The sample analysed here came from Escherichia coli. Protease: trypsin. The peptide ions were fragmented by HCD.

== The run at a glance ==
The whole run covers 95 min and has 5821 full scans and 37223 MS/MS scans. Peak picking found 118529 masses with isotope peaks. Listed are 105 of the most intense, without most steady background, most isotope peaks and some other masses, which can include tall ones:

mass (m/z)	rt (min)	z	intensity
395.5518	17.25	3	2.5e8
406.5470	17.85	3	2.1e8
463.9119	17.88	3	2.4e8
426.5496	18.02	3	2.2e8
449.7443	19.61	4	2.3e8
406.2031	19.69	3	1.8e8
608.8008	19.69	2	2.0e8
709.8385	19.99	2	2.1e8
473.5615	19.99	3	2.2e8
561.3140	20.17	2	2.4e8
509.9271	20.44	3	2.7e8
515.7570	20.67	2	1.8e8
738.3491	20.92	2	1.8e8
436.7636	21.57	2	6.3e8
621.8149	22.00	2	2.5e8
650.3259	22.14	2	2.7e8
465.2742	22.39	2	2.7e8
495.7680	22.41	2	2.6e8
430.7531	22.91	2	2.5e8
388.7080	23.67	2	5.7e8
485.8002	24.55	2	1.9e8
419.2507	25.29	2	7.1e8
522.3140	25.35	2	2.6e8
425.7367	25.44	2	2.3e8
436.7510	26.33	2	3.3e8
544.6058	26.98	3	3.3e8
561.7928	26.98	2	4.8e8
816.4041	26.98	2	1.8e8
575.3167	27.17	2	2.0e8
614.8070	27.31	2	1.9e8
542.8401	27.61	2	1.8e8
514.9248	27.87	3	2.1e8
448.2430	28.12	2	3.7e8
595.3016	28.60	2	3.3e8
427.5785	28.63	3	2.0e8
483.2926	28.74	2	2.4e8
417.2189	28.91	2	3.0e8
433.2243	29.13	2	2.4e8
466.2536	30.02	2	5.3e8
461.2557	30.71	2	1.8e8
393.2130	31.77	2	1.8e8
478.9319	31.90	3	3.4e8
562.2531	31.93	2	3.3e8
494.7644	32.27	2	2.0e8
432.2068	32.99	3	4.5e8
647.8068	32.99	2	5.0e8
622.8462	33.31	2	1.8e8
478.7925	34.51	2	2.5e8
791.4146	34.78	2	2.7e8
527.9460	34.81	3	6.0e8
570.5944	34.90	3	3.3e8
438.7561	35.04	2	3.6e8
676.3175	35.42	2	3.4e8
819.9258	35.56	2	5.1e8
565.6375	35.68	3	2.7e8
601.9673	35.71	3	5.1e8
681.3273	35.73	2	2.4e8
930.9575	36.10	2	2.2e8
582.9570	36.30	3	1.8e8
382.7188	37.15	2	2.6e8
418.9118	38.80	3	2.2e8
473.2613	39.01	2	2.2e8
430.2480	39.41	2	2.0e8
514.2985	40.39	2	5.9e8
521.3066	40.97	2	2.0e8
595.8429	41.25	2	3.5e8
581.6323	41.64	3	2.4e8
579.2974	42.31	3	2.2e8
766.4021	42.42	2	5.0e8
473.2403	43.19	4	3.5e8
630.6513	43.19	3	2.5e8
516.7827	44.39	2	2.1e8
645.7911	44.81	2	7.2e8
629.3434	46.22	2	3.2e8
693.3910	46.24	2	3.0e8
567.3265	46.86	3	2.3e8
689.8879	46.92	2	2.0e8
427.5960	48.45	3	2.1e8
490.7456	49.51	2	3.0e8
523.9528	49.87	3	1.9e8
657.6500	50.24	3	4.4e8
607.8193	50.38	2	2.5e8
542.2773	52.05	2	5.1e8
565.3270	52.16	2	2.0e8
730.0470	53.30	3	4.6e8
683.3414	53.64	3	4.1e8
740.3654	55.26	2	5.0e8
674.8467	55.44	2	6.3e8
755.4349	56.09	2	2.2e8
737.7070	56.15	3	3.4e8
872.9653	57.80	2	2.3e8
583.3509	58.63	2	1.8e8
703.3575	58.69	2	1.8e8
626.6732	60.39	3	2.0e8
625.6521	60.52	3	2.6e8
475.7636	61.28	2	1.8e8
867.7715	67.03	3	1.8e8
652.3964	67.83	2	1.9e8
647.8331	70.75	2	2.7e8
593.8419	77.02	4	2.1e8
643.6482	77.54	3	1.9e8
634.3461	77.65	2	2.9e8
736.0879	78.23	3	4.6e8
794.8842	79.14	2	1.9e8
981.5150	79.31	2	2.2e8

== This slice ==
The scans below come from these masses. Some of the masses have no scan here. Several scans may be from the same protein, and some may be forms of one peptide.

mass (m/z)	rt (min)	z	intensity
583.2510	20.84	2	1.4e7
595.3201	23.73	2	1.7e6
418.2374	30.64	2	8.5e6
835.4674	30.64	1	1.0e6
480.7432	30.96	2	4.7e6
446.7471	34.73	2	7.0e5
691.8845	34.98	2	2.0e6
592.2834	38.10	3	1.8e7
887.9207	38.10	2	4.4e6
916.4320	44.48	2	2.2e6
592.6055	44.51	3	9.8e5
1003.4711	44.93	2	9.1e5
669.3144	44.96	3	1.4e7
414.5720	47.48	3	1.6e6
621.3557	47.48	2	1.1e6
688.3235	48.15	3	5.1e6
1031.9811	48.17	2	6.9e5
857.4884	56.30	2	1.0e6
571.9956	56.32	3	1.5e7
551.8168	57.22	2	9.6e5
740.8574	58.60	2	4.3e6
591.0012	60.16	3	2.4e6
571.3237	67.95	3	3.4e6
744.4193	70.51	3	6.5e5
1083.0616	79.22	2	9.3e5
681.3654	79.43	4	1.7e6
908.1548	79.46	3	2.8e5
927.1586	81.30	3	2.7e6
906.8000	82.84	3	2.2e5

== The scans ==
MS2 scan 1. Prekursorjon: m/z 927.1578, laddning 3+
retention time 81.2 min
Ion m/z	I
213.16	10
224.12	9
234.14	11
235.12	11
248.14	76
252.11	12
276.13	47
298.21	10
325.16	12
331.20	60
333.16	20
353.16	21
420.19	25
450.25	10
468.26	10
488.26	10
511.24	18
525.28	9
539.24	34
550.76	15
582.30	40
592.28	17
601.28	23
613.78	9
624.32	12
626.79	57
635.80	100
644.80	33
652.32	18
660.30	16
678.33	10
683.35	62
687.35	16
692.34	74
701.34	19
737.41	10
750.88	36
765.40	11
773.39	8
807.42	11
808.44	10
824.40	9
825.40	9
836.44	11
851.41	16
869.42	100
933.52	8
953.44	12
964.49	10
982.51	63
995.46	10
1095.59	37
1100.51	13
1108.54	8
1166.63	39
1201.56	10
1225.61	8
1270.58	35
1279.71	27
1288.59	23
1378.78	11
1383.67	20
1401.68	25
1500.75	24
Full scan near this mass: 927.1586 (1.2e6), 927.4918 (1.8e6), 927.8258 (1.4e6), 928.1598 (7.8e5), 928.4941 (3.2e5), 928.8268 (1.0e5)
Peptide: [Carbamidomethyl]-FAGSPLGHEFTSLVLALLWTGGHPSK (confidence 35%)
Source protein: Alkyl hydroperoxide reductase subunit F (ahpF, P35340), if the peptide is right
Peaks accounted for: {"int. LV": 213.16, "y2": 234.14, "int. HP": 235.12, "a2": 248.14, "int. GGH": 252.11, "b2": 276.13, "int. LAL": 298.21, "y3": 331.20, "b3": 333.16, "int. TGGH": 353.16, "b4": 420.19, "y4-H2O": 450.25, "y4": 468.26, "y5": 525.28, "b10++": 550.76, "y6": 582.30, "b11-H2O++": 592.28, "b11++": 601.28, "b12-H2O++": 635.80, "b12++": 644.80, "y7": 683.35, "b7": 687.35, "b13-H2O++": 692.34, "b13++": 701.34, "b14++": 750.88, "b15++": 807.42, "b8": 824.40, "y8-H2O": 851.41, "y8": 869.42, "b9": 953.44, "y9": 982.51, "y10": 1095.59, "b10": 1100.51, "y11": 1166.63, "b11": 1201.56, "b12-H2O": 1270.58, "y12": 1279.71, "b12": 1288.59, "y13": 1378.78, "b13-H2O": 1383.67, "b13": 1401.68, "b14": 1500.75}

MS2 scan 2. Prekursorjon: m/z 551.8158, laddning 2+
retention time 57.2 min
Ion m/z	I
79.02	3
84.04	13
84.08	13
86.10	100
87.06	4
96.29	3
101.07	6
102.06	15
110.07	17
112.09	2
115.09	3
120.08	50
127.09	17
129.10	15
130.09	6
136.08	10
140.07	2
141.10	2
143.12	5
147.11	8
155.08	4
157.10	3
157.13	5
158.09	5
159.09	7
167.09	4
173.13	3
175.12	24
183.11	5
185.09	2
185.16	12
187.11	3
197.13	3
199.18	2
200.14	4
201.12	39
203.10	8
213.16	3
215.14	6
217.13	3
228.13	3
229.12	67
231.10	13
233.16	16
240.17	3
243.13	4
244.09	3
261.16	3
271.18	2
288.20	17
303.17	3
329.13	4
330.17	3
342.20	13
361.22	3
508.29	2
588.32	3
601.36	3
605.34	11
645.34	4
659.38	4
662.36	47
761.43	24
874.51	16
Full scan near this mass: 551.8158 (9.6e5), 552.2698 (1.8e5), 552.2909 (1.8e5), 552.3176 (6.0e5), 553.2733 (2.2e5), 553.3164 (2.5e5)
Peptide: VELVGPFSVR (confidence 99%)
Source protein: Sensor protein CpxA (cpxA, P0AE84)
Peaks accounted for: {"E-H2O immonium": 84.04, "L/I immonium": 86.10, "E immonium": 102.06, "R-NH3 immonium": 112.09, "F immonium": 120.08, "int. GP-CO": 127.09, "int. VG-CO": 129.10, "int. GP": 155.08, "int. VG": 157.10, "y1-NH3": 158.09, "y1": 175.12, "int. LV-CO": 185.16, "int. SV": 187.11, "a2": 201.12, "int. LV": 213.16, "int. EL-CO": 215.14, "b2": 229.12, "int. EL": 243.13, "y5++": 303.17, "b3": 342.20, "y3": 361.22, "y4": 508.29, "y5-NH3": 588.32, "y5": 605.34, "y6-NH3": 645.34, "y6": 662.36, "y7": 761.43, "y8": 874.51}

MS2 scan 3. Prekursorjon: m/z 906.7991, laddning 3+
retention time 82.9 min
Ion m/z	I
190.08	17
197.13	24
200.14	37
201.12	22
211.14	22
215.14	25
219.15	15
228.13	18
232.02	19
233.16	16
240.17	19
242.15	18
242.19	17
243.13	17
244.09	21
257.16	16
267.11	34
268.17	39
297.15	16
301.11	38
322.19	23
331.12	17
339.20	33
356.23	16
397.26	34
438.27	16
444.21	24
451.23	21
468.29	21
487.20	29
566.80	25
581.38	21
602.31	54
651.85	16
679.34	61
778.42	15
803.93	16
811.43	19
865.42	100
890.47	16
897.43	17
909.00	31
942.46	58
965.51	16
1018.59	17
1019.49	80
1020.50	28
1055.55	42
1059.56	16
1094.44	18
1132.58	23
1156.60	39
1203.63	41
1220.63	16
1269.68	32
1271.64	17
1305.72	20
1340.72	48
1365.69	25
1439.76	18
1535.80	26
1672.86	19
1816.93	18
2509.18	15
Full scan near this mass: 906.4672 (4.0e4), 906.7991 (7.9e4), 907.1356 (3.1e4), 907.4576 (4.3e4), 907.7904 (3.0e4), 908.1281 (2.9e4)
Peptide: DGQWIATEPLAGLTMDKIIAMMVGR selected as M+1 (confidence 90%)
Source protein: Galactose/methyl galactoside import ATP-binding protein MglA (mglA, Q8X5D9)
Peaks accounted for: {"y5++": 297.15, "b3": 301.11, "b4": 487.20, "y15++": 803.93, "y17++": 909.00, "y9": 1018.59, "y20++": 1059.56, "y12": 1365.69, "y14": 1535.80}

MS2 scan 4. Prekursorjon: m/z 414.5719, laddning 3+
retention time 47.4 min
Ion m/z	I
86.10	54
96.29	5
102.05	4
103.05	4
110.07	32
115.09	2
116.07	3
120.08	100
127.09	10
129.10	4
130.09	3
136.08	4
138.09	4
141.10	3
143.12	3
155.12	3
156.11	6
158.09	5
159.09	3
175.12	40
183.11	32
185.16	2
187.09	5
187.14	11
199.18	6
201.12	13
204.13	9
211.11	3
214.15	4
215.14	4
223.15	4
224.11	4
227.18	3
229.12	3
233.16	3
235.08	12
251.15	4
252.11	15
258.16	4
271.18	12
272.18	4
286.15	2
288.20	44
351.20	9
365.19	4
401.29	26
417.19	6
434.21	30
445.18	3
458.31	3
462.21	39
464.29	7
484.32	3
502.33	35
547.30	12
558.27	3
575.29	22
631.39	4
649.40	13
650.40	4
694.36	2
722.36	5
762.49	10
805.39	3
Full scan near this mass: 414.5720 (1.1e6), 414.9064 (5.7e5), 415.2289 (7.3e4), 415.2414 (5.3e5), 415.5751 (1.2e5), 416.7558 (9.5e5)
Peptide: EVNHLFTIIR (confidence 99%)
Source protein: Galactose/methyl galactoside import ATP-binding protein MglA (mglA, Q8X5D9)
Peaks accounted for: {"L/I immonium": 86.10, "a1": 102.05, "H immonium": 110.07, "F immonium": 120.08, "y1-NH3": 158.09, "y1": 175.12, "int. TI-CO": 187.14, "int. II-CO": 199.18, "a2": 201.12, "b2-H2O": 211.11, "int. TI": 215.14, "int. HL-CO": 223.15, "int. NH-CO": 224.11, "int. II": 227.18, "b2": 229.12, "int. HL": 251.15, "int. NH": 252.11, "y2-NH3": 271.18, "y2": 288.20, "int. NHL": 365.19, "y3": 401.29, "b4-H2O": 462.21, "y4-H2O": 484.32, "y4": 502.33, "b5-H2O": 575.29, "y5-H2O": 631.39, "y5": 649.40, "b6-H2O": 722.36, "y6": 762.49}

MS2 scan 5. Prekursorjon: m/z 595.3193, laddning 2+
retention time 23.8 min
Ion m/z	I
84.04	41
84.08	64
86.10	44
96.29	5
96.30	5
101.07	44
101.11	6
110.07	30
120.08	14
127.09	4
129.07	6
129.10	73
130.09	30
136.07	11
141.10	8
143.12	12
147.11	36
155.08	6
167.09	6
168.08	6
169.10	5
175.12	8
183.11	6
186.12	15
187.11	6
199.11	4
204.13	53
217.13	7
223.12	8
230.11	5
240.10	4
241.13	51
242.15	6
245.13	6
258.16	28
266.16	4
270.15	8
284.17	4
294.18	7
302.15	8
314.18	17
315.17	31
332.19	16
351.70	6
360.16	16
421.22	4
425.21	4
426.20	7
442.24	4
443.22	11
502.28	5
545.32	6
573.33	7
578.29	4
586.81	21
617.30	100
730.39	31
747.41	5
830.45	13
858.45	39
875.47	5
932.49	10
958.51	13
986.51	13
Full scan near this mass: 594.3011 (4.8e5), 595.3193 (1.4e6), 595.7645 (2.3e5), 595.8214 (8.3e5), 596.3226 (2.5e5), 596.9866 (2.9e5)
Peptide: TRPFN[Deamidated]IQQGK (confidence 99%)
Source protein: Antitoxin PrlF (prlF, P15373)
Peaks accounted for: {"Q-NH3 immonium": 84.04, "K-NH3 immonium": 84.08, "L/I immonium": 86.10, "Q immonium": 101.07, "K immonium": 101.11, "F immonium": 120.08, "y1-H2O": 129.10, "y1-NH3": 130.09, "y1": 147.11, "y2-H2O": 186.12, "y2-NH3": 187.11, "y2": 204.13, "int. PF-CO": 217.13, "b2-NH3": 241.13, "int. IQ": 242.15, "int. PF": 245.13, "b2": 258.16, "y3-H2O": 314.18, "y3-NH3": 315.17, "y3": 332.19, "int. PFN[Deamidated]": 360.16, "y4-H2O": 442.24, "y4-NH3": 443.22, "b4": 502.28, "y5": 573.33, "parent-NH3++": 586.81, "b5": 617.30, "b6": 730.39, "a7": 830.45, "b7": 858.45, "y8": 932.49, "a8": 958.51, "b8": 986.51}

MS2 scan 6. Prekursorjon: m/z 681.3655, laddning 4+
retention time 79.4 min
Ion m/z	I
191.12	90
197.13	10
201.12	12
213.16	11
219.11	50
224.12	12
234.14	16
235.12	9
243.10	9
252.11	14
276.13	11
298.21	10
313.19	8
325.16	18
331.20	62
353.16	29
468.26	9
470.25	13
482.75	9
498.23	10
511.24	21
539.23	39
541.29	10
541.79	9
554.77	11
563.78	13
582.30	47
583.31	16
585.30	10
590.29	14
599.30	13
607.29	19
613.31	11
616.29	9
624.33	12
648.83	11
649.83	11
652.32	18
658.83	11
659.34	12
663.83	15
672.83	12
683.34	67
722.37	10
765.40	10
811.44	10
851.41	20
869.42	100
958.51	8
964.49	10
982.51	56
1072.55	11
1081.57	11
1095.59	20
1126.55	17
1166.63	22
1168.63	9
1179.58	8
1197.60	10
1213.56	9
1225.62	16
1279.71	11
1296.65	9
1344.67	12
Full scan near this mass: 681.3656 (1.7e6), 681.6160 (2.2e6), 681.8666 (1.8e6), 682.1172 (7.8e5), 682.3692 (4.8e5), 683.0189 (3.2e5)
Peptide: FAGSPLGHEFTSLVLALLWTGGHPSK (confidence 99%)
Source protein: Alkyl hydroperoxide reductase subunit F (ahpF, P35340)
Peaks accounted for: {"a2": 191.12, "int. SL": 201.12, "int. LV": 213.16, "b2": 219.11, "y2": 234.14, "int. GGH": 252.11, "b3": 276.13, "int. LAL": 298.21, "y3-H2O": 313.19, "y3": 331.20, "int. TGGH": 353.16, "y4": 468.26, "y9-H2O++": 482.75, "y6": 582.30, "b12-H2O++": 607.29, "b12++": 616.29, "b13-H2O++": 663.83, "b13++": 672.83, "y7": 683.34, "b14++": 722.37, "y8-H2O": 851.41, "y8": 869.42, "y9-H2O": 964.49, "y9": 982.51, "y10": 1095.59, "y11": 1166.63, "b12-H2O": 1213.56, "y12": 1279.71, "b13": 1344.67}

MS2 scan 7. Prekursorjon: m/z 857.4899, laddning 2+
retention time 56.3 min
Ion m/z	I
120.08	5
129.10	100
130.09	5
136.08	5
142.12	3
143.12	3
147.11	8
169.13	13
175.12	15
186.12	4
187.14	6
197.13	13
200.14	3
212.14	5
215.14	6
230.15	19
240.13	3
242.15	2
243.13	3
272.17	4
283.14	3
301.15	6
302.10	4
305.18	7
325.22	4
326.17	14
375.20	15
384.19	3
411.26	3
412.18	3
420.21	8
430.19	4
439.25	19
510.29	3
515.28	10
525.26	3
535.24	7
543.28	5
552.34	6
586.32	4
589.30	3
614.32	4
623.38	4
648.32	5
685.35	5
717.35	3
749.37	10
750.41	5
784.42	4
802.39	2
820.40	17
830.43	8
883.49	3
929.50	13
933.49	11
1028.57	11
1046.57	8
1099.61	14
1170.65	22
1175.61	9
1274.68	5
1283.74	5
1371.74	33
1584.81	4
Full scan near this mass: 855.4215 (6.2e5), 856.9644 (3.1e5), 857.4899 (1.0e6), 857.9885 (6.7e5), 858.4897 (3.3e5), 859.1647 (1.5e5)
Peptide: LTKPVELIATLDDSAK (confidence 99%)
Source protein: Alkyl hydroperoxide reductase subunit F (ahpF, P35340)
Peaks accounted for: {"y1-H2O": 129.10, "y1-NH3": 130.09, "y1": 147.11, "a2": 187.14, "b2-H2O": 197.13, "y2-H2O": 200.14, "b2": 215.14, "y3": 305.18, "b3-H2O": 325.22, "int. PVE": 326.17, "y4": 420.21, "int. PVEL": 439.25, "y10-NH3++": 515.28, "y5": 535.24, "int. PVELI": 552.34, "int. PVELIA": 623.38, "y6": 648.32, "y7": 749.37, "y14++": 750.41, "y8-H2O": 802.39, "y8": 820.40, "y9": 933.49, "y10": 1046.57, "y11": 1175.61, "y12": 1274.68, "y13": 1371.74}
Likely interfering peptide: KGDEIAAVVLQVDAER, 2+, precursor 856.96. Ions: y1 175.12, b2 186.12, b3 301.15, y3 375.20, b4 430.19, b5 543.28, y5 589.30, b6 614.32, b7 685.35, y6 717.35, b8 784.42, y7 830.43, b9 883.49, y8 929.50, y9 1028.57, y10 1099.61, y11 1170.65, y12 1283.74, y15 1584.81

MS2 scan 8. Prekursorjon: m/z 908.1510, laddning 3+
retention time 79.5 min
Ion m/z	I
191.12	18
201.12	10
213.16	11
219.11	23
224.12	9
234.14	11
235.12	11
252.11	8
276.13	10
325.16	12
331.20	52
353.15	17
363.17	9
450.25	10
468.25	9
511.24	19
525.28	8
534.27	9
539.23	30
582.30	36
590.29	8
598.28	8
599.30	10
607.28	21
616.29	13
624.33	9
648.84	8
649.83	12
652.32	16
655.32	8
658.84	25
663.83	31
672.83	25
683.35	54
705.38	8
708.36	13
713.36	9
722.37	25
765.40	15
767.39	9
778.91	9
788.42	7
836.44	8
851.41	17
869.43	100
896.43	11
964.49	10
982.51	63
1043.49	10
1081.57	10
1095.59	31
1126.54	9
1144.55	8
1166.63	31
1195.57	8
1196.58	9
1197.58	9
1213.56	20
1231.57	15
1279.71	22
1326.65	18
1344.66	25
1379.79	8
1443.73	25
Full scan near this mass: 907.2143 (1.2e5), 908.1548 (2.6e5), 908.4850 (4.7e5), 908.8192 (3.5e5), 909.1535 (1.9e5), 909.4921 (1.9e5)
Same neutral mass as scan 6, in a different charge state and at about the same time. Recurring here: that scan's y4, y6, y7, y8, y9, y10, y11 and y12.
Peptide: FAGSPLGHEFTSLVLALLWTGGHPSK (confidence 99%)
Source protein: Alkyl hydroperoxide reductase subunit F (ahpF, P35340)
Peaks accounted for: {"a2": 191.12, "int. SL": 201.12, "int. LV": 213.16, "b2": 219.11, "y2": 234.14, "int. HP": 235.12, "int. GGH": 252.11, "b3": 276.13, "y3": 331.20, "int. TGGH": 353.15, "b4": 363.17, "y4-H2O": 450.25, "y4": 468.25, "y5": 525.28, "int. PLGHE": 534.27, "y6": 582.30, "b12-H2O++": 607.28, "b12++": 616.29, "b13-H2O++": 663.83, "b13++": 672.83, "y7": 683.35, "b14-H2O++": 713.36, "b14++": 722.37, "b15++": 778.91, "y8": 869.43, "b9": 896.43, "y9": 982.51, "b10": 1043.49, "y10": 1095.59, "b11": 1144.55, "y11": 1166.63, "b12-H2O": 1213.56, "b12": 1231.57, "y12": 1279.71, "b13-H2O": 1326.65, "b13": 1344.66, "b14": 1443.73}

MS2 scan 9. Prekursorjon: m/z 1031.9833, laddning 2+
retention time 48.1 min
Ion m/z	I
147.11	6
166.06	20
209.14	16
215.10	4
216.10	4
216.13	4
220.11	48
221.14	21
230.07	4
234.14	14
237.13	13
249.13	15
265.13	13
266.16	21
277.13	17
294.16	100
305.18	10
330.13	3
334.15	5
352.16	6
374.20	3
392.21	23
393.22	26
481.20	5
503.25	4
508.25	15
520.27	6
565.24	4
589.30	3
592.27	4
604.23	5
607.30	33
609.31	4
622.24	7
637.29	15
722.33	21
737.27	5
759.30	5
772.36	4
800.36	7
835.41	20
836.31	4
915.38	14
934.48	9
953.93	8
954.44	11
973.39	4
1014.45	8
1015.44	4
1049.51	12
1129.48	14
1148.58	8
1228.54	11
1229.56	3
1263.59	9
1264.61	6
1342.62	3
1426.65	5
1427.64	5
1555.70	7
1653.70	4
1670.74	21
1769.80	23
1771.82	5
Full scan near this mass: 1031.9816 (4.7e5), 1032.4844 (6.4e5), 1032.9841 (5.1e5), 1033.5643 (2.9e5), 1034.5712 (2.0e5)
Peptide: [Carbamidomethyl]-VHVDEYDVDVIDSQSASK (confidence 75%) or VH[Carbamidomethyl]VDEYDVDVIDSQSASK (confidence 10%)
Source protein: Alkyl hydroperoxide reductase subunit F (ahpF, P35340)
Peaks accounted for (first sequence): {"y1": 147.11, "int. HV-CO": 209.14, "int. VD": 215.10, "int. SQ": 216.10, "y2-H2O": 216.13, "y2": 234.14, "int. HV": 237.13, "a2": 266.16, "b2": 294.16, "y3": 305.18, "int. DVD": 330.13, "int. HVD": 352.16, "y4-H2O": 374.20, "y4": 392.21, "b3": 393.22, "int. HVDE": 481.20, "y5-NH3": 503.25, "b4": 508.25, "y5": 520.27, "b9++": 565.24, "y6": 607.30, "b5": 637.29, "y7": 722.33, "a6": 772.36, "b6": 800.36, "y8": 835.41, "b7": 915.38, "y9": 934.48, "y17++": 953.93, "b8": 1014.45, "y10": 1049.51, "b9": 1129.48, "y11": 1148.58, "b10": 1228.54, "y12": 1263.59, "y14": 1555.70, "y15-NH3": 1653.70, "y15": 1670.74, "y16": 1769.80}

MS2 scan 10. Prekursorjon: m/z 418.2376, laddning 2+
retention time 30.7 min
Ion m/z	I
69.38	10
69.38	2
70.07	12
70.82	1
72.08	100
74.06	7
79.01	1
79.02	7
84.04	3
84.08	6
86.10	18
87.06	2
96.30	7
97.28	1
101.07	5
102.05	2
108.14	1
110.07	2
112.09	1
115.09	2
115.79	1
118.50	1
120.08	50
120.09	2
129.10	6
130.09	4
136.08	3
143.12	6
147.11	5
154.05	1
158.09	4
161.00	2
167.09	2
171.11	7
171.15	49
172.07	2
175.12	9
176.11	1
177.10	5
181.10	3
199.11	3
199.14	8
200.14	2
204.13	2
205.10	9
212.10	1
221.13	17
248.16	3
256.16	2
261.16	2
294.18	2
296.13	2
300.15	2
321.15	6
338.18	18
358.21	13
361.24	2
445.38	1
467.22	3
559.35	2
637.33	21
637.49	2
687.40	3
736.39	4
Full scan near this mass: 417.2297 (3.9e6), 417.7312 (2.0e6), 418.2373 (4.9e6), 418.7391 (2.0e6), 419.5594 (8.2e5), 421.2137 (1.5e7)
Peptide: VVGLEYR (confidence 99%)
Source protein: Alkyl hydroperoxide reductase subunit F (ahpF, P35340)
Peaks accounted for: {"V immonium": 72.08, "E-H2O immonium": 84.04, "L/I immonium": 86.10, "E immonium": 102.05, "R-NH3 immonium": 112.09, "Y immonium": 136.08, "int. GL-CO": 143.12, "y1-NH3": 158.09, "int. GL": 171.11, "a2": 171.15, "y1": 175.12, "b2": 199.14, "b3": 256.16, "int. GLE": 300.15, "y2-NH3": 321.15, "y2": 338.18, "y3": 467.22, "y5": 637.33, "y6": 736.39}

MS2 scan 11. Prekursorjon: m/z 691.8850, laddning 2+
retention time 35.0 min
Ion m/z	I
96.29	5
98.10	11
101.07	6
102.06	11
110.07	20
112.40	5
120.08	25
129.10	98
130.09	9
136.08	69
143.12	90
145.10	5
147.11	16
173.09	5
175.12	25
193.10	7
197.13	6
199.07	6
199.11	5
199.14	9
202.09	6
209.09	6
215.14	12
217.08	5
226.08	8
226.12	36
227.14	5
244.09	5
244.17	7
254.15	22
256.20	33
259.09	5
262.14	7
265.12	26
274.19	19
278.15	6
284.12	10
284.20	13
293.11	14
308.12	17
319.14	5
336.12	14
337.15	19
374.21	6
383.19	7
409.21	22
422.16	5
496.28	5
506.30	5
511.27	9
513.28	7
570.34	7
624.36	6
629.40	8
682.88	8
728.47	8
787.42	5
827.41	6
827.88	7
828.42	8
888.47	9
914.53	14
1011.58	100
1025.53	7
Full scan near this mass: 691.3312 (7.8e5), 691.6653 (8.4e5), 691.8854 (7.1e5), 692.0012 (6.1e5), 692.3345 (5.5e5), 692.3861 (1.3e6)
Peptide: ENKPGEVILEVR (confidence 99%)
Source protein: Galactose/methyl galactoside import ATP-binding protein MglA (mglA, Q8X5D9)
Peaks accounted for: {"a1": 102.06, "y1": 175.12, "b2-H2O": 226.08, "b2": 244.09, "y2": 274.19, "int. PGE": 284.12, "int. PGEV": 383.19, "int. PGEVI": 496.28, "y9++": 506.30, "y10++": 570.34, "y5": 629.40, "parent-H2O++": 682.88, "y6": 728.47, "y8": 914.53, "y9": 1011.58}

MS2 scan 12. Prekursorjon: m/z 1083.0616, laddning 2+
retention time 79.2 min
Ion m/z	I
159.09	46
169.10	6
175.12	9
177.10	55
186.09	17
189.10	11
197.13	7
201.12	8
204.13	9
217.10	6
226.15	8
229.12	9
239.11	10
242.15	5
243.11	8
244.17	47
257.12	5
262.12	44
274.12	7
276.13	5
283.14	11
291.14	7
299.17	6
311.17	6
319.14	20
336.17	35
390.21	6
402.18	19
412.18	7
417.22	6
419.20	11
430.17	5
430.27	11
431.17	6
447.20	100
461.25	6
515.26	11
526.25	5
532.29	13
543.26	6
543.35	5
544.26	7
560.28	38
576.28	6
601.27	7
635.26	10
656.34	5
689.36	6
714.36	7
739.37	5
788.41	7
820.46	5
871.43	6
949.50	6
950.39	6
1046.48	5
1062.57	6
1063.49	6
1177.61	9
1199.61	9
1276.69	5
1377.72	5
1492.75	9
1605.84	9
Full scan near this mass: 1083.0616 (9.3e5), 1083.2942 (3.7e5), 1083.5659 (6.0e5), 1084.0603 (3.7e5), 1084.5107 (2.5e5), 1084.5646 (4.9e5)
Peptide: [Carbamidomethyl]-FGGQILDTVDIENYISVPK (confidence 70%)
Source protein: Alkyl hydroperoxide reductase subunit F (ahpF, P35340), if the peptide is right
Peaks accounted for: {"a1": 177.10, "int. GQ": 186.09, "int. VP": 197.13, "int. TV": 201.12, "y2-H2O": 226.15, "int. LD": 229.12, "int. QI": 242.15, "int. GGQ": 243.11, "y2": 244.17, "b2": 262.12, "a3": 291.14, "int. GQI": 299.17, "b3": 319.14, "a4": 419.20, "b4-NH3": 430.17, "y4": 430.27, "int. DTVD": 431.17, "b4": 447.20, "a5": 532.29, "b5-NH3": 543.26, "y5": 543.35, "b5": 560.28, "b6-NH3": 656.34, "y12++": 689.36, "y7": 820.46, "b8-H2O": 871.43, "y8": 949.50, "y9": 1062.57, "y10": 1177.61, "y11": 1276.69, "y12": 1377.72, "y13": 1492.75, "y14": 1605.84}

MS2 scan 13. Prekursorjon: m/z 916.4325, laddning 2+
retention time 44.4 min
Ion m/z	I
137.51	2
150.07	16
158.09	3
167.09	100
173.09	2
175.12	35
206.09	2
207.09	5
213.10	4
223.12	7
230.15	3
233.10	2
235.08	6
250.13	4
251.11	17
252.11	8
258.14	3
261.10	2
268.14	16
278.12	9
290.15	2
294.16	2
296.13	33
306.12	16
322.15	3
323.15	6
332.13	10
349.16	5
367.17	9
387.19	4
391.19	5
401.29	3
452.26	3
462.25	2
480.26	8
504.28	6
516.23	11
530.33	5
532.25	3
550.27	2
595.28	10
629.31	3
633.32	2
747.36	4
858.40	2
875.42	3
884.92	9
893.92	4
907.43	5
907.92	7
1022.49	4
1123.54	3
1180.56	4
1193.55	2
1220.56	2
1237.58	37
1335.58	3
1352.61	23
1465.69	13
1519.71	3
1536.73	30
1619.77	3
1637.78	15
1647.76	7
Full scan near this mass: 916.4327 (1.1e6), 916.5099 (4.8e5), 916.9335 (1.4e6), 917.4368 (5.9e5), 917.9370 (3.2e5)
Peptide: [Carbamidomethyl]-HTAIDGGTFQNEITDR (confidence 70%) or H[Carbamidomethyl]TAIDGGTFQNEITDR (confidence 20%)
Source protein: Alkyl hydroperoxide reductase subunit F (ahpF, P35340)
Peaks accounted for (first sequence): {"y1-NH3": 158.09, "a1": 167.09, "int. TA": 173.09, "y1": 175.12, "a2": 268.14, "b2-H2O": 278.12, "y2": 290.15, "b2": 296.13, "b3-H2O": 349.16, "b3": 367.17, "y3": 391.19, "a4": 452.26, "b4-H2O": 462.25, "b4": 480.26, "y4": 504.28, "b5": 595.28, "y5": 633.32, "y6": 747.36, "y7-NH3": 858.40, "y7": 875.42, "parent-H2O++": 907.43, "parent-NH3++": 907.92, "y8": 1022.49, "y9": 1123.54, "y10": 1180.56, "y11-NH3": 1220.56, "y11": 1237.58, "y12-NH3": 1335.58, "y12": 1352.61, "y13": 1465.69, "y14-NH3": 1519.71, "y14": 1536.73, "y15-H2O": 1619.77, "y15": 1637.78}

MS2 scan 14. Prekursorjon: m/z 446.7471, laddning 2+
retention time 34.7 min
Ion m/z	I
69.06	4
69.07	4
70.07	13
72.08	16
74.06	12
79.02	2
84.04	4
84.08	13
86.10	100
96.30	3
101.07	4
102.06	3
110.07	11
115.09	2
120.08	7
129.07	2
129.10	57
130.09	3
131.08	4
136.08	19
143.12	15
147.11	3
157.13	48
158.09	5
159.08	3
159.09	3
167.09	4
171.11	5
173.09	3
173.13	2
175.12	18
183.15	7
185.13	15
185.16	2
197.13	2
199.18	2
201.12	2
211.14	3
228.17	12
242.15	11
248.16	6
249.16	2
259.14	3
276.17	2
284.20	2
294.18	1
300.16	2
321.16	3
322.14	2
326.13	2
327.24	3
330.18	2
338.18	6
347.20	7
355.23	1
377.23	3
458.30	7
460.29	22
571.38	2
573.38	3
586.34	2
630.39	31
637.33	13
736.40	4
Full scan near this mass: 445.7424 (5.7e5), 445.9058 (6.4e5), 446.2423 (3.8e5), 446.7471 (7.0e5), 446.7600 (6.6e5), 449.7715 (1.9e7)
Compared with scan 10, the neutral mass is about 57.02 Da heavier. Shared peaks include that scan's y1, y2, y5 and y6.
Peptide: [Carbamidomethyl]-VVGLEYR (confidence 65%)
Source protein: Alkyl hydroperoxide reductase subunit F (ahpF, P35340), if the peptide is right
Peaks accounted for: {"V immonium": 72.08, "E-H2O immonium": 84.04, "L/I immonium": 86.10, "E immonium": 102.06, "a1": 129.10, "Y immonium": 136.08, "int. GL-CO": 143.12, "y1-NH3": 158.09, "int. GL": 171.11, "y1": 175.12, "a2": 228.17, "int. GLE": 300.16, "y2-NH3": 321.16, "y2": 338.18, "y5": 637.33, "y6": 736.40}

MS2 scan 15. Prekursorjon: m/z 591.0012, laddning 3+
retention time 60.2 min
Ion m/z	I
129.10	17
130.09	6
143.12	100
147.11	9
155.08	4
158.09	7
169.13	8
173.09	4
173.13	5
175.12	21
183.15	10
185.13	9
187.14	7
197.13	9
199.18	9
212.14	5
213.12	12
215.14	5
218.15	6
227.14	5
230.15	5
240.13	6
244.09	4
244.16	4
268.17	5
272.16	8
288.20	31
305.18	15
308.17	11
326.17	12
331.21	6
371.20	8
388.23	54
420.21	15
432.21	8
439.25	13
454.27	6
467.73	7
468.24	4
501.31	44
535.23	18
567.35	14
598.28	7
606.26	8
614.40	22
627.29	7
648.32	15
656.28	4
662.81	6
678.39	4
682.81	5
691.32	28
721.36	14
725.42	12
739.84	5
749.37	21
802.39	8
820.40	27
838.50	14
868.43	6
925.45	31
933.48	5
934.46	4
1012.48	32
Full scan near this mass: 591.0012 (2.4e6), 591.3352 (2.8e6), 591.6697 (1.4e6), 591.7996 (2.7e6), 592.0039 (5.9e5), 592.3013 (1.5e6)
Peptide: [Carbamidomethyl]-LTKPVELIATLDDSAK (confidence 40%) or LTK[Carbamidomethyl]PVELIATLDDSAK (confidence 15%) or LTKPVE[Carbamidomethyl]LIATLDDSAK (confidence 5%)
Source protein: Alkyl hydroperoxide reductase subunit F (ahpF, P35340), if the peptide is right
Peaks accounted for (first sequence): {"y1-H2O": 129.10, "y1-NH3": 130.09, "a1": 143.12, "y1": 147.11, "y2": 218.15, "a2": 244.16, "b2": 272.16, "y3": 305.18, "int. PVE": 326.17, "y4": 420.21, "int. PVEL": 439.25, "int. KPVE": 454.27, "y5": 535.23, "y6": 648.32, "b6": 725.42, "y7": 749.37, "y8-H2O": 802.39, "y8": 820.40, "b7": 838.50, "y9": 933.48}

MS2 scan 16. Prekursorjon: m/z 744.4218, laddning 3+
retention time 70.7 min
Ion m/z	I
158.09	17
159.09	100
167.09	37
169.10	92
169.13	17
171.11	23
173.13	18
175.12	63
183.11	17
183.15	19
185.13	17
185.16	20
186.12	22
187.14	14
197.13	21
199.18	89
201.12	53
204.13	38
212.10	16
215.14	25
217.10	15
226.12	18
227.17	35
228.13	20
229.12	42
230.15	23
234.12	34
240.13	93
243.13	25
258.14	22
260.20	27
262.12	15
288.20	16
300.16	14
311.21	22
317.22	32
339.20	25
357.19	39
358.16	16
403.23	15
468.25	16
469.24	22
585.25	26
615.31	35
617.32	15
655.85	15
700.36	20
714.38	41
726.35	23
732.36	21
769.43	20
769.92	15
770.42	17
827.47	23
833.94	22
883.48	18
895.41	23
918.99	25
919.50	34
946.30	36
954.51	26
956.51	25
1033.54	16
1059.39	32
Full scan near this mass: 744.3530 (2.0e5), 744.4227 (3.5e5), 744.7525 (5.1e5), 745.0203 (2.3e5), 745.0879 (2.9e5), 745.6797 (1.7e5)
Peptide: LIPAAVEGGLHQIETASGAVLK[Carbamidomethyl] (confidence 25%) or LIPAAVEGGLH[Carbamidomethyl]QIETASGAVLK (confidence 10%)
Source protein: Alkyl hydroperoxide reductase subunit F (ahpF, P35340), if the peptide is right
Peaks accounted for (first sequence): {"y1-H2O": 186.12, "a2": 199.18, "y1": 204.13, "b2": 227.17, "y2": 317.22, "y12++": 655.85, "y15++": 769.43, "y16++": 833.94, "y17++": 883.48, "y18++": 918.99, "y18++ isotope": 919.50, "y19++": 954.51}

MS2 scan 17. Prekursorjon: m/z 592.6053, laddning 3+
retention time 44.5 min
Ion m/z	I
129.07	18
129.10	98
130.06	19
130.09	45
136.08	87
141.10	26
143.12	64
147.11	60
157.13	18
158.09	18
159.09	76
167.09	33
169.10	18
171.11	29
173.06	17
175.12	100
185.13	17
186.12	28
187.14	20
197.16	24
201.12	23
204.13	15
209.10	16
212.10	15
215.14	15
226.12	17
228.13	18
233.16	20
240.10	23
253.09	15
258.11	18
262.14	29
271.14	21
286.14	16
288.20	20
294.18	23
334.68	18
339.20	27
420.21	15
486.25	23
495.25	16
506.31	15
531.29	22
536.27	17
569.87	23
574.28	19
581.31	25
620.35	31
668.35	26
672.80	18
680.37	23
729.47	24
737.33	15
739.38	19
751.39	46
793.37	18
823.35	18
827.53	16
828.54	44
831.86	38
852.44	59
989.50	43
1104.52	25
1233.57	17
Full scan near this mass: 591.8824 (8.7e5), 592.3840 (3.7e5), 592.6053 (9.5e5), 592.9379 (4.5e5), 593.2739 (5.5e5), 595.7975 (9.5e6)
Peptide: LGDEQEDHTMNAFLR (confidence 99%)
Source protein: Antitoxin PrlF (prlF, P15373)
Peaks accounted for: {"a2": 143.12, "y1-NH3": 158.09, "b2": 171.11, "y1": 175.12, "b3": 286.14, "y2": 288.20, "y8-H2O++": 486.25, "y8++": 495.25, "y4": 506.31, "y5": 620.35, "y11-NH3++": 672.80, "y12-NH3++": 737.33, "y6": 751.39, "y14-NH3++": 823.35, "y14++": 831.86, "y7": 852.44, "y8": 989.50, "y9": 1104.52, "y10": 1233.57}

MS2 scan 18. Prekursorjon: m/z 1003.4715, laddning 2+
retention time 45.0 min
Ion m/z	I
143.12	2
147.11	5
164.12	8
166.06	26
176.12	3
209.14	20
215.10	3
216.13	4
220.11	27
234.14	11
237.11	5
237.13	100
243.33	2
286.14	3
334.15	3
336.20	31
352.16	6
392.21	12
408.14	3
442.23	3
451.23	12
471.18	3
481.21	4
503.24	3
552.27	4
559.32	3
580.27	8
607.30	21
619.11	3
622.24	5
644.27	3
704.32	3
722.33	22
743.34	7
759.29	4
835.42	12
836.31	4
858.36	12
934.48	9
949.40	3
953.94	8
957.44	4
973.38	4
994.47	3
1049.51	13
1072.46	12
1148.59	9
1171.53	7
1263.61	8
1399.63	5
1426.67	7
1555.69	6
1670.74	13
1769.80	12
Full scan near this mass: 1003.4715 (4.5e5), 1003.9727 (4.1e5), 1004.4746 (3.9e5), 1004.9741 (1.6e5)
Peptide: VHVDEYDVDVIDSQSASK (confidence 99%)
Source protein: Alkyl hydroperoxide reductase subunit F (ahpF, P35340)
Peaks accounted for: {"y1": 147.11, "a2": 209.14, "int. VD": 215.10, "y2-H2O": 216.13, "y2": 234.14, "b2": 237.13, "b3": 336.20, "int. HVD": 352.16, "y4": 392.21, "int. DEY": 408.14, "b4": 451.23, "int. HVDE": 481.21, "y5-NH3": 503.24, "a5": 552.27, "b5": 580.27, "y6": 607.30, "y7-H2O": 704.32, "y7": 722.33, "b6": 743.34, "y8": 835.42, "b7": 858.36, "y9": 934.48, "y17++": 953.94, "b8": 957.44, "parent-H2O++": 994.47, "y10": 1049.51, "b9": 1072.46, "y11": 1148.59, "b10": 1171.53, "y12": 1263.61, "b12": 1399.63, "y13": 1426.67, "y14": 1555.69, "y15": 1670.74, "y16": 1769.80}

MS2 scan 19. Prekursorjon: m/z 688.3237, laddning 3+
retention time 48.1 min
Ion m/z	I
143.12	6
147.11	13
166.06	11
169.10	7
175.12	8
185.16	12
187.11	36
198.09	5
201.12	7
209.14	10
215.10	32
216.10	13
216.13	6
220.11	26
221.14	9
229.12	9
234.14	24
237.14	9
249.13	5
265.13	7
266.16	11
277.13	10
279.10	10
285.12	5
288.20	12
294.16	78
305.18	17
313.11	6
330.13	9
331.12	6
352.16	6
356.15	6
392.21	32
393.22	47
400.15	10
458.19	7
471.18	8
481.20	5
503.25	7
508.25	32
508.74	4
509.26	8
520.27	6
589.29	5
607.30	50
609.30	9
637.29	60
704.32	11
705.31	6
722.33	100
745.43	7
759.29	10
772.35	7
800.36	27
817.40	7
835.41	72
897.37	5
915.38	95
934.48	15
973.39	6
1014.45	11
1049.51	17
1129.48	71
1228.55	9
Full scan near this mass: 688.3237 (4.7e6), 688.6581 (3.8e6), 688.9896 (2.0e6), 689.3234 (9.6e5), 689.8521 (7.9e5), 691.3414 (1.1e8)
Relative to scan 18, this peptide measures about 57.02 Da heavier. Shared peaks include that scan's y1, y2, y4, y6, y7, y8, y9 and y10. Moved by the same mass: that scan's b2 to 294.16, b3 to 393.22, b4 to 508.25, b5 to 637.29, b6 to 800.36.
Peptide: [Carbamidomethyl]-VHVDEYDVDVIDSQSASK (confidence 60%) or VH[Carbamidomethyl]VDEYDVDVIDSQSASK (confidence 15%)
Source protein: Alkyl hydroperoxide reductase subunit F (ahpF, P35340), if the peptide is right
Peaks accounted for (first sequence): {"y1": 147.11, "int. VD-CO": 187.11, "int. SQ-H2O": 198.09, "int. ID-CO": 201.12, "int. HV-CO": 209.14, "int. VD": 215.10, "int. SQ": 216.10, "y2-H2O": 216.13, "int. ID": 229.12, "y2": 234.14, "int. HV": 237.14, "a2": 266.16, "int. YD": 279.10, "b2": 294.16, "y3": 305.18, "int. DSQ-H2O": 313.11, "int. DVD": 330.13, "int. DSQ": 331.12, "int. HVD": 352.16, "y4": 392.21, "b3": 393.22, "b7++": 458.19, "int. HVDE": 481.20, "y5-NH3": 503.25, "b4": 508.25, "y5": 520.27, "y6-H2O": 589.29, "y6": 607.30, "a5": 609.30, "b5": 637.29, "y7-H2O": 704.32, "y7-NH3": 705.31, "y7": 722.33, "b13++": 772.35, "b6": 800.36, "y8-H2O": 817.40, "y8": 835.41, "b7-H2O": 897.37, "b7": 915.38, "y9": 934.48, "b8": 1014.45, "y10": 1049.51, "b9": 1129.48, "b10": 1228.55}

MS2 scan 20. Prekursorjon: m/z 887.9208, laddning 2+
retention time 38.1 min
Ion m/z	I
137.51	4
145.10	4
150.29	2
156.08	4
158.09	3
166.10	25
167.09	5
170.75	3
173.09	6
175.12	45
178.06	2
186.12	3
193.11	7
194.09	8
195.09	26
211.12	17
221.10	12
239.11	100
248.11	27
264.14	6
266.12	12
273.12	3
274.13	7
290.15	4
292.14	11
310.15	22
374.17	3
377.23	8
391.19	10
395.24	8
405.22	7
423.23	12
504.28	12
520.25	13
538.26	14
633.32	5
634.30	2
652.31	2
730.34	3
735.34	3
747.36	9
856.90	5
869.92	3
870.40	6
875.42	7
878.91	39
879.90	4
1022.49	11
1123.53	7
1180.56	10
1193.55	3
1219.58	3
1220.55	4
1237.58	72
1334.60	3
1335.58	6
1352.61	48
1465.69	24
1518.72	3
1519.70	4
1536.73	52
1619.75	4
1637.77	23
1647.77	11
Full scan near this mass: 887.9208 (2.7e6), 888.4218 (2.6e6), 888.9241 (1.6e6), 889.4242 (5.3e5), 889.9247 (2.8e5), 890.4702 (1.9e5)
Peptide: HTAIDGGTFQNEITDR (confidence 99%)
Source protein: Alkyl hydroperoxide reductase subunit F (ahpF, P35340)
Peaks accounted for: {"int. TA-CO": 145.10, "y1-NH3": 158.09, "int. TA": 173.09, "y1": 175.12, "a2": 211.12, "b2-H2O": 221.10, "b2": 239.11, "y2-NH3": 273.12, "y2": 290.15, "b3-H2O": 292.14, "b3": 310.15, "y3-NH3": 374.17, "y3": 391.19, "a4": 395.24, "b4-H2O": 405.22, "b4": 423.23, "y4": 504.28, "b5-H2O": 520.25, "b5": 538.26, "y5": 633.32, "b7": 652.31, "y6-NH3": 730.34, "b8-H2O": 735.34, "y6": 747.36, "y7": 875.42, "parent-H2O++": 878.91, "y8": 1022.49, "y9": 1123.53, "y10": 1180.56, "y11-H2O": 1219.58, "y11-NH3": 1220.55, "y11": 1237.58, "y12-H2O": 1334.60, "y12-NH3": 1335.58, "y12": 1352.61, "y13": 1465.69, "y14-H2O": 1518.72, "y14-NH3": 1519.70, "y14": 1536.73, "y15-H2O": 1619.75, "y15": 1637.77}

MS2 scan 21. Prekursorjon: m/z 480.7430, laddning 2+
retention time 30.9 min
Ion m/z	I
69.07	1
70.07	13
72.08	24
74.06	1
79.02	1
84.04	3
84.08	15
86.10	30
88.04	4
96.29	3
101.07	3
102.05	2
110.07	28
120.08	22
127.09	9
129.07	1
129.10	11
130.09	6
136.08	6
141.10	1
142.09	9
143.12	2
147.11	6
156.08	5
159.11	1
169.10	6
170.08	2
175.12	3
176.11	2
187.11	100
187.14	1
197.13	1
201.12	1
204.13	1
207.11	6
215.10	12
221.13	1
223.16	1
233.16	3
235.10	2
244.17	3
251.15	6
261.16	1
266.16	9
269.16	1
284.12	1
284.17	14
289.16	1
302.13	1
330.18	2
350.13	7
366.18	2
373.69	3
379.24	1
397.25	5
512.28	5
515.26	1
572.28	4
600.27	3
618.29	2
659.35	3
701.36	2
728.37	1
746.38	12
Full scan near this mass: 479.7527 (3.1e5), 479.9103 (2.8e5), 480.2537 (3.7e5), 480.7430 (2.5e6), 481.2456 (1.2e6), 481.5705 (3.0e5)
Peptide: DVSFDLHK (confidence 99%)
Source protein: Galactose/methyl galactoside import ATP-binding protein MglA (mglA, Q8X5D9)
Peaks accounted for: {"V immonium": 72.08, "K-NH3 immonium": 84.08, "L/I immonium": 86.10, "a1": 88.04, "H immonium": 110.07, "F immonium": 120.08, "y1-H2O": 129.10, "y1-NH3": 130.09, "y1": 147.11, "a2": 187.11, "b2": 215.10, "int. LH-CO": 223.16, "int. LH": 251.15, "y2-H2O": 266.16, "b3-H2O": 284.12, "y2": 284.17, "b3": 302.13, "y5++": 330.18, "int. SFD": 350.13, "int. DLH": 366.18, "y6++": 373.69, "y3-H2O": 379.24, "y3": 397.25, "y4": 512.28, "y5": 659.35, "y6-H2O": 728.37, "y6": 746.38}

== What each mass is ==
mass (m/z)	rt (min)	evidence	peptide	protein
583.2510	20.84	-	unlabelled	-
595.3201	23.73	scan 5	TRPFN[Deamidated]IQQGK	prlF
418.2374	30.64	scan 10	VVGLEYR	ahpF
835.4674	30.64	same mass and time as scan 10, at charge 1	VVGLEYR	ahpF
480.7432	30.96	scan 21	DVSFDLHK	mglA
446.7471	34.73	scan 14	[Carbamidomethyl]-VVGLEYR (uncertain)	ahpF, if the peptide is right
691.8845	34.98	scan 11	ENKPGEVILEVR	mglA
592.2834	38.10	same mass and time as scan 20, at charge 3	HTAIDGGTFQNEITDR	ahpF
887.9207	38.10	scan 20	HTAIDGGTFQNEITDR	ahpF
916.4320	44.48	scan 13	[Carbamidomethyl]-HTAIDGGTFQNEITDR (site uncertain)	ahpF
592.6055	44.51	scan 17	LGDEQEDHTMNAFLR	prlF
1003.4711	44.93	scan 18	VHVDEYDVDVIDSQSASK	ahpF
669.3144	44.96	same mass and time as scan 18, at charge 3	VHVDEYDVDVIDSQSASK	ahpF
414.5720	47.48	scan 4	EVNHLFTIIR	mglA
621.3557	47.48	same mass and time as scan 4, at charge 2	EVNHLFTIIR	mglA
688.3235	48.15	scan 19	[Carbamidomethyl]-VHVDEYDVDVIDSQSASK (uncertain)	ahpF, if the peptide is right
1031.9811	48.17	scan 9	[Carbamidomethyl]-VHVDEYDVDVIDSQSASK (site uncertain)	ahpF
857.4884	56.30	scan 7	LTKPVELIATLDDSAK	ahpF
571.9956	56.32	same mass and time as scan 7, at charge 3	LTKPVELIATLDDSAK	ahpF
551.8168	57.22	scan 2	VELVGPFSVR	cpxA
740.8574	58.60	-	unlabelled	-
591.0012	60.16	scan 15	[Carbamidomethyl]-LTKPVELIATLDDSAK (only a guess)	ahpF, if the peptide is right
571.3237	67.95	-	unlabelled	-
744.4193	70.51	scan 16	LIPAAVEGGLHQIETASGAVLK[Carbamidomethyl] (only a guess)	ahpF, if the peptide is right
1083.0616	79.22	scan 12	[Carbamidomethyl]-FGGQILDTVDIENYISVPK (uncertain)	ahpF, if the peptide is right
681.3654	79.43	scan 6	FAGSPLGHEFTSLVLALLWTGGHPSK	ahpF
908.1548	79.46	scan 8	FAGSPLGHEFTSLVLALLWTGGHPSK	ahpF
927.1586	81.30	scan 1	[Carbamidomethyl]-FAGSPLGHEFTSLVLALLWTGGHPSK (only a guess)	ahpF, if the peptide is right
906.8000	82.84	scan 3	DGQWIATEPLAGLTMDKIIAMMVGR selected as M+1	mglA

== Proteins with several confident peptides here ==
- Scans 3, 4, 11 and 21: 4 peptides of Galactose/methyl galactoside import ATP-binding protein MglA (mglA, Q8X5D9). These scans cover residues 184-193, 224-248, 258-269 and 281-288 of its 506 residues.
- Scans 5 and 17: 2 peptides of Antitoxin PrlF (prlF, P15373). These scans cover residues 57-71 and 84-93 of its 111 residues.
- Scans 6, 7, 8, 9, 10, 13, 18 and 20: 5 peptides of Alkyl hydroperoxide reductase subunit F (ahpF, P35340). These scans cover residues 17-32, 78-103, 151-166, 275-292 and 424-430 of its 521 residues. Scans 1, 12, 14, 15, 16 and 19 may belong here too.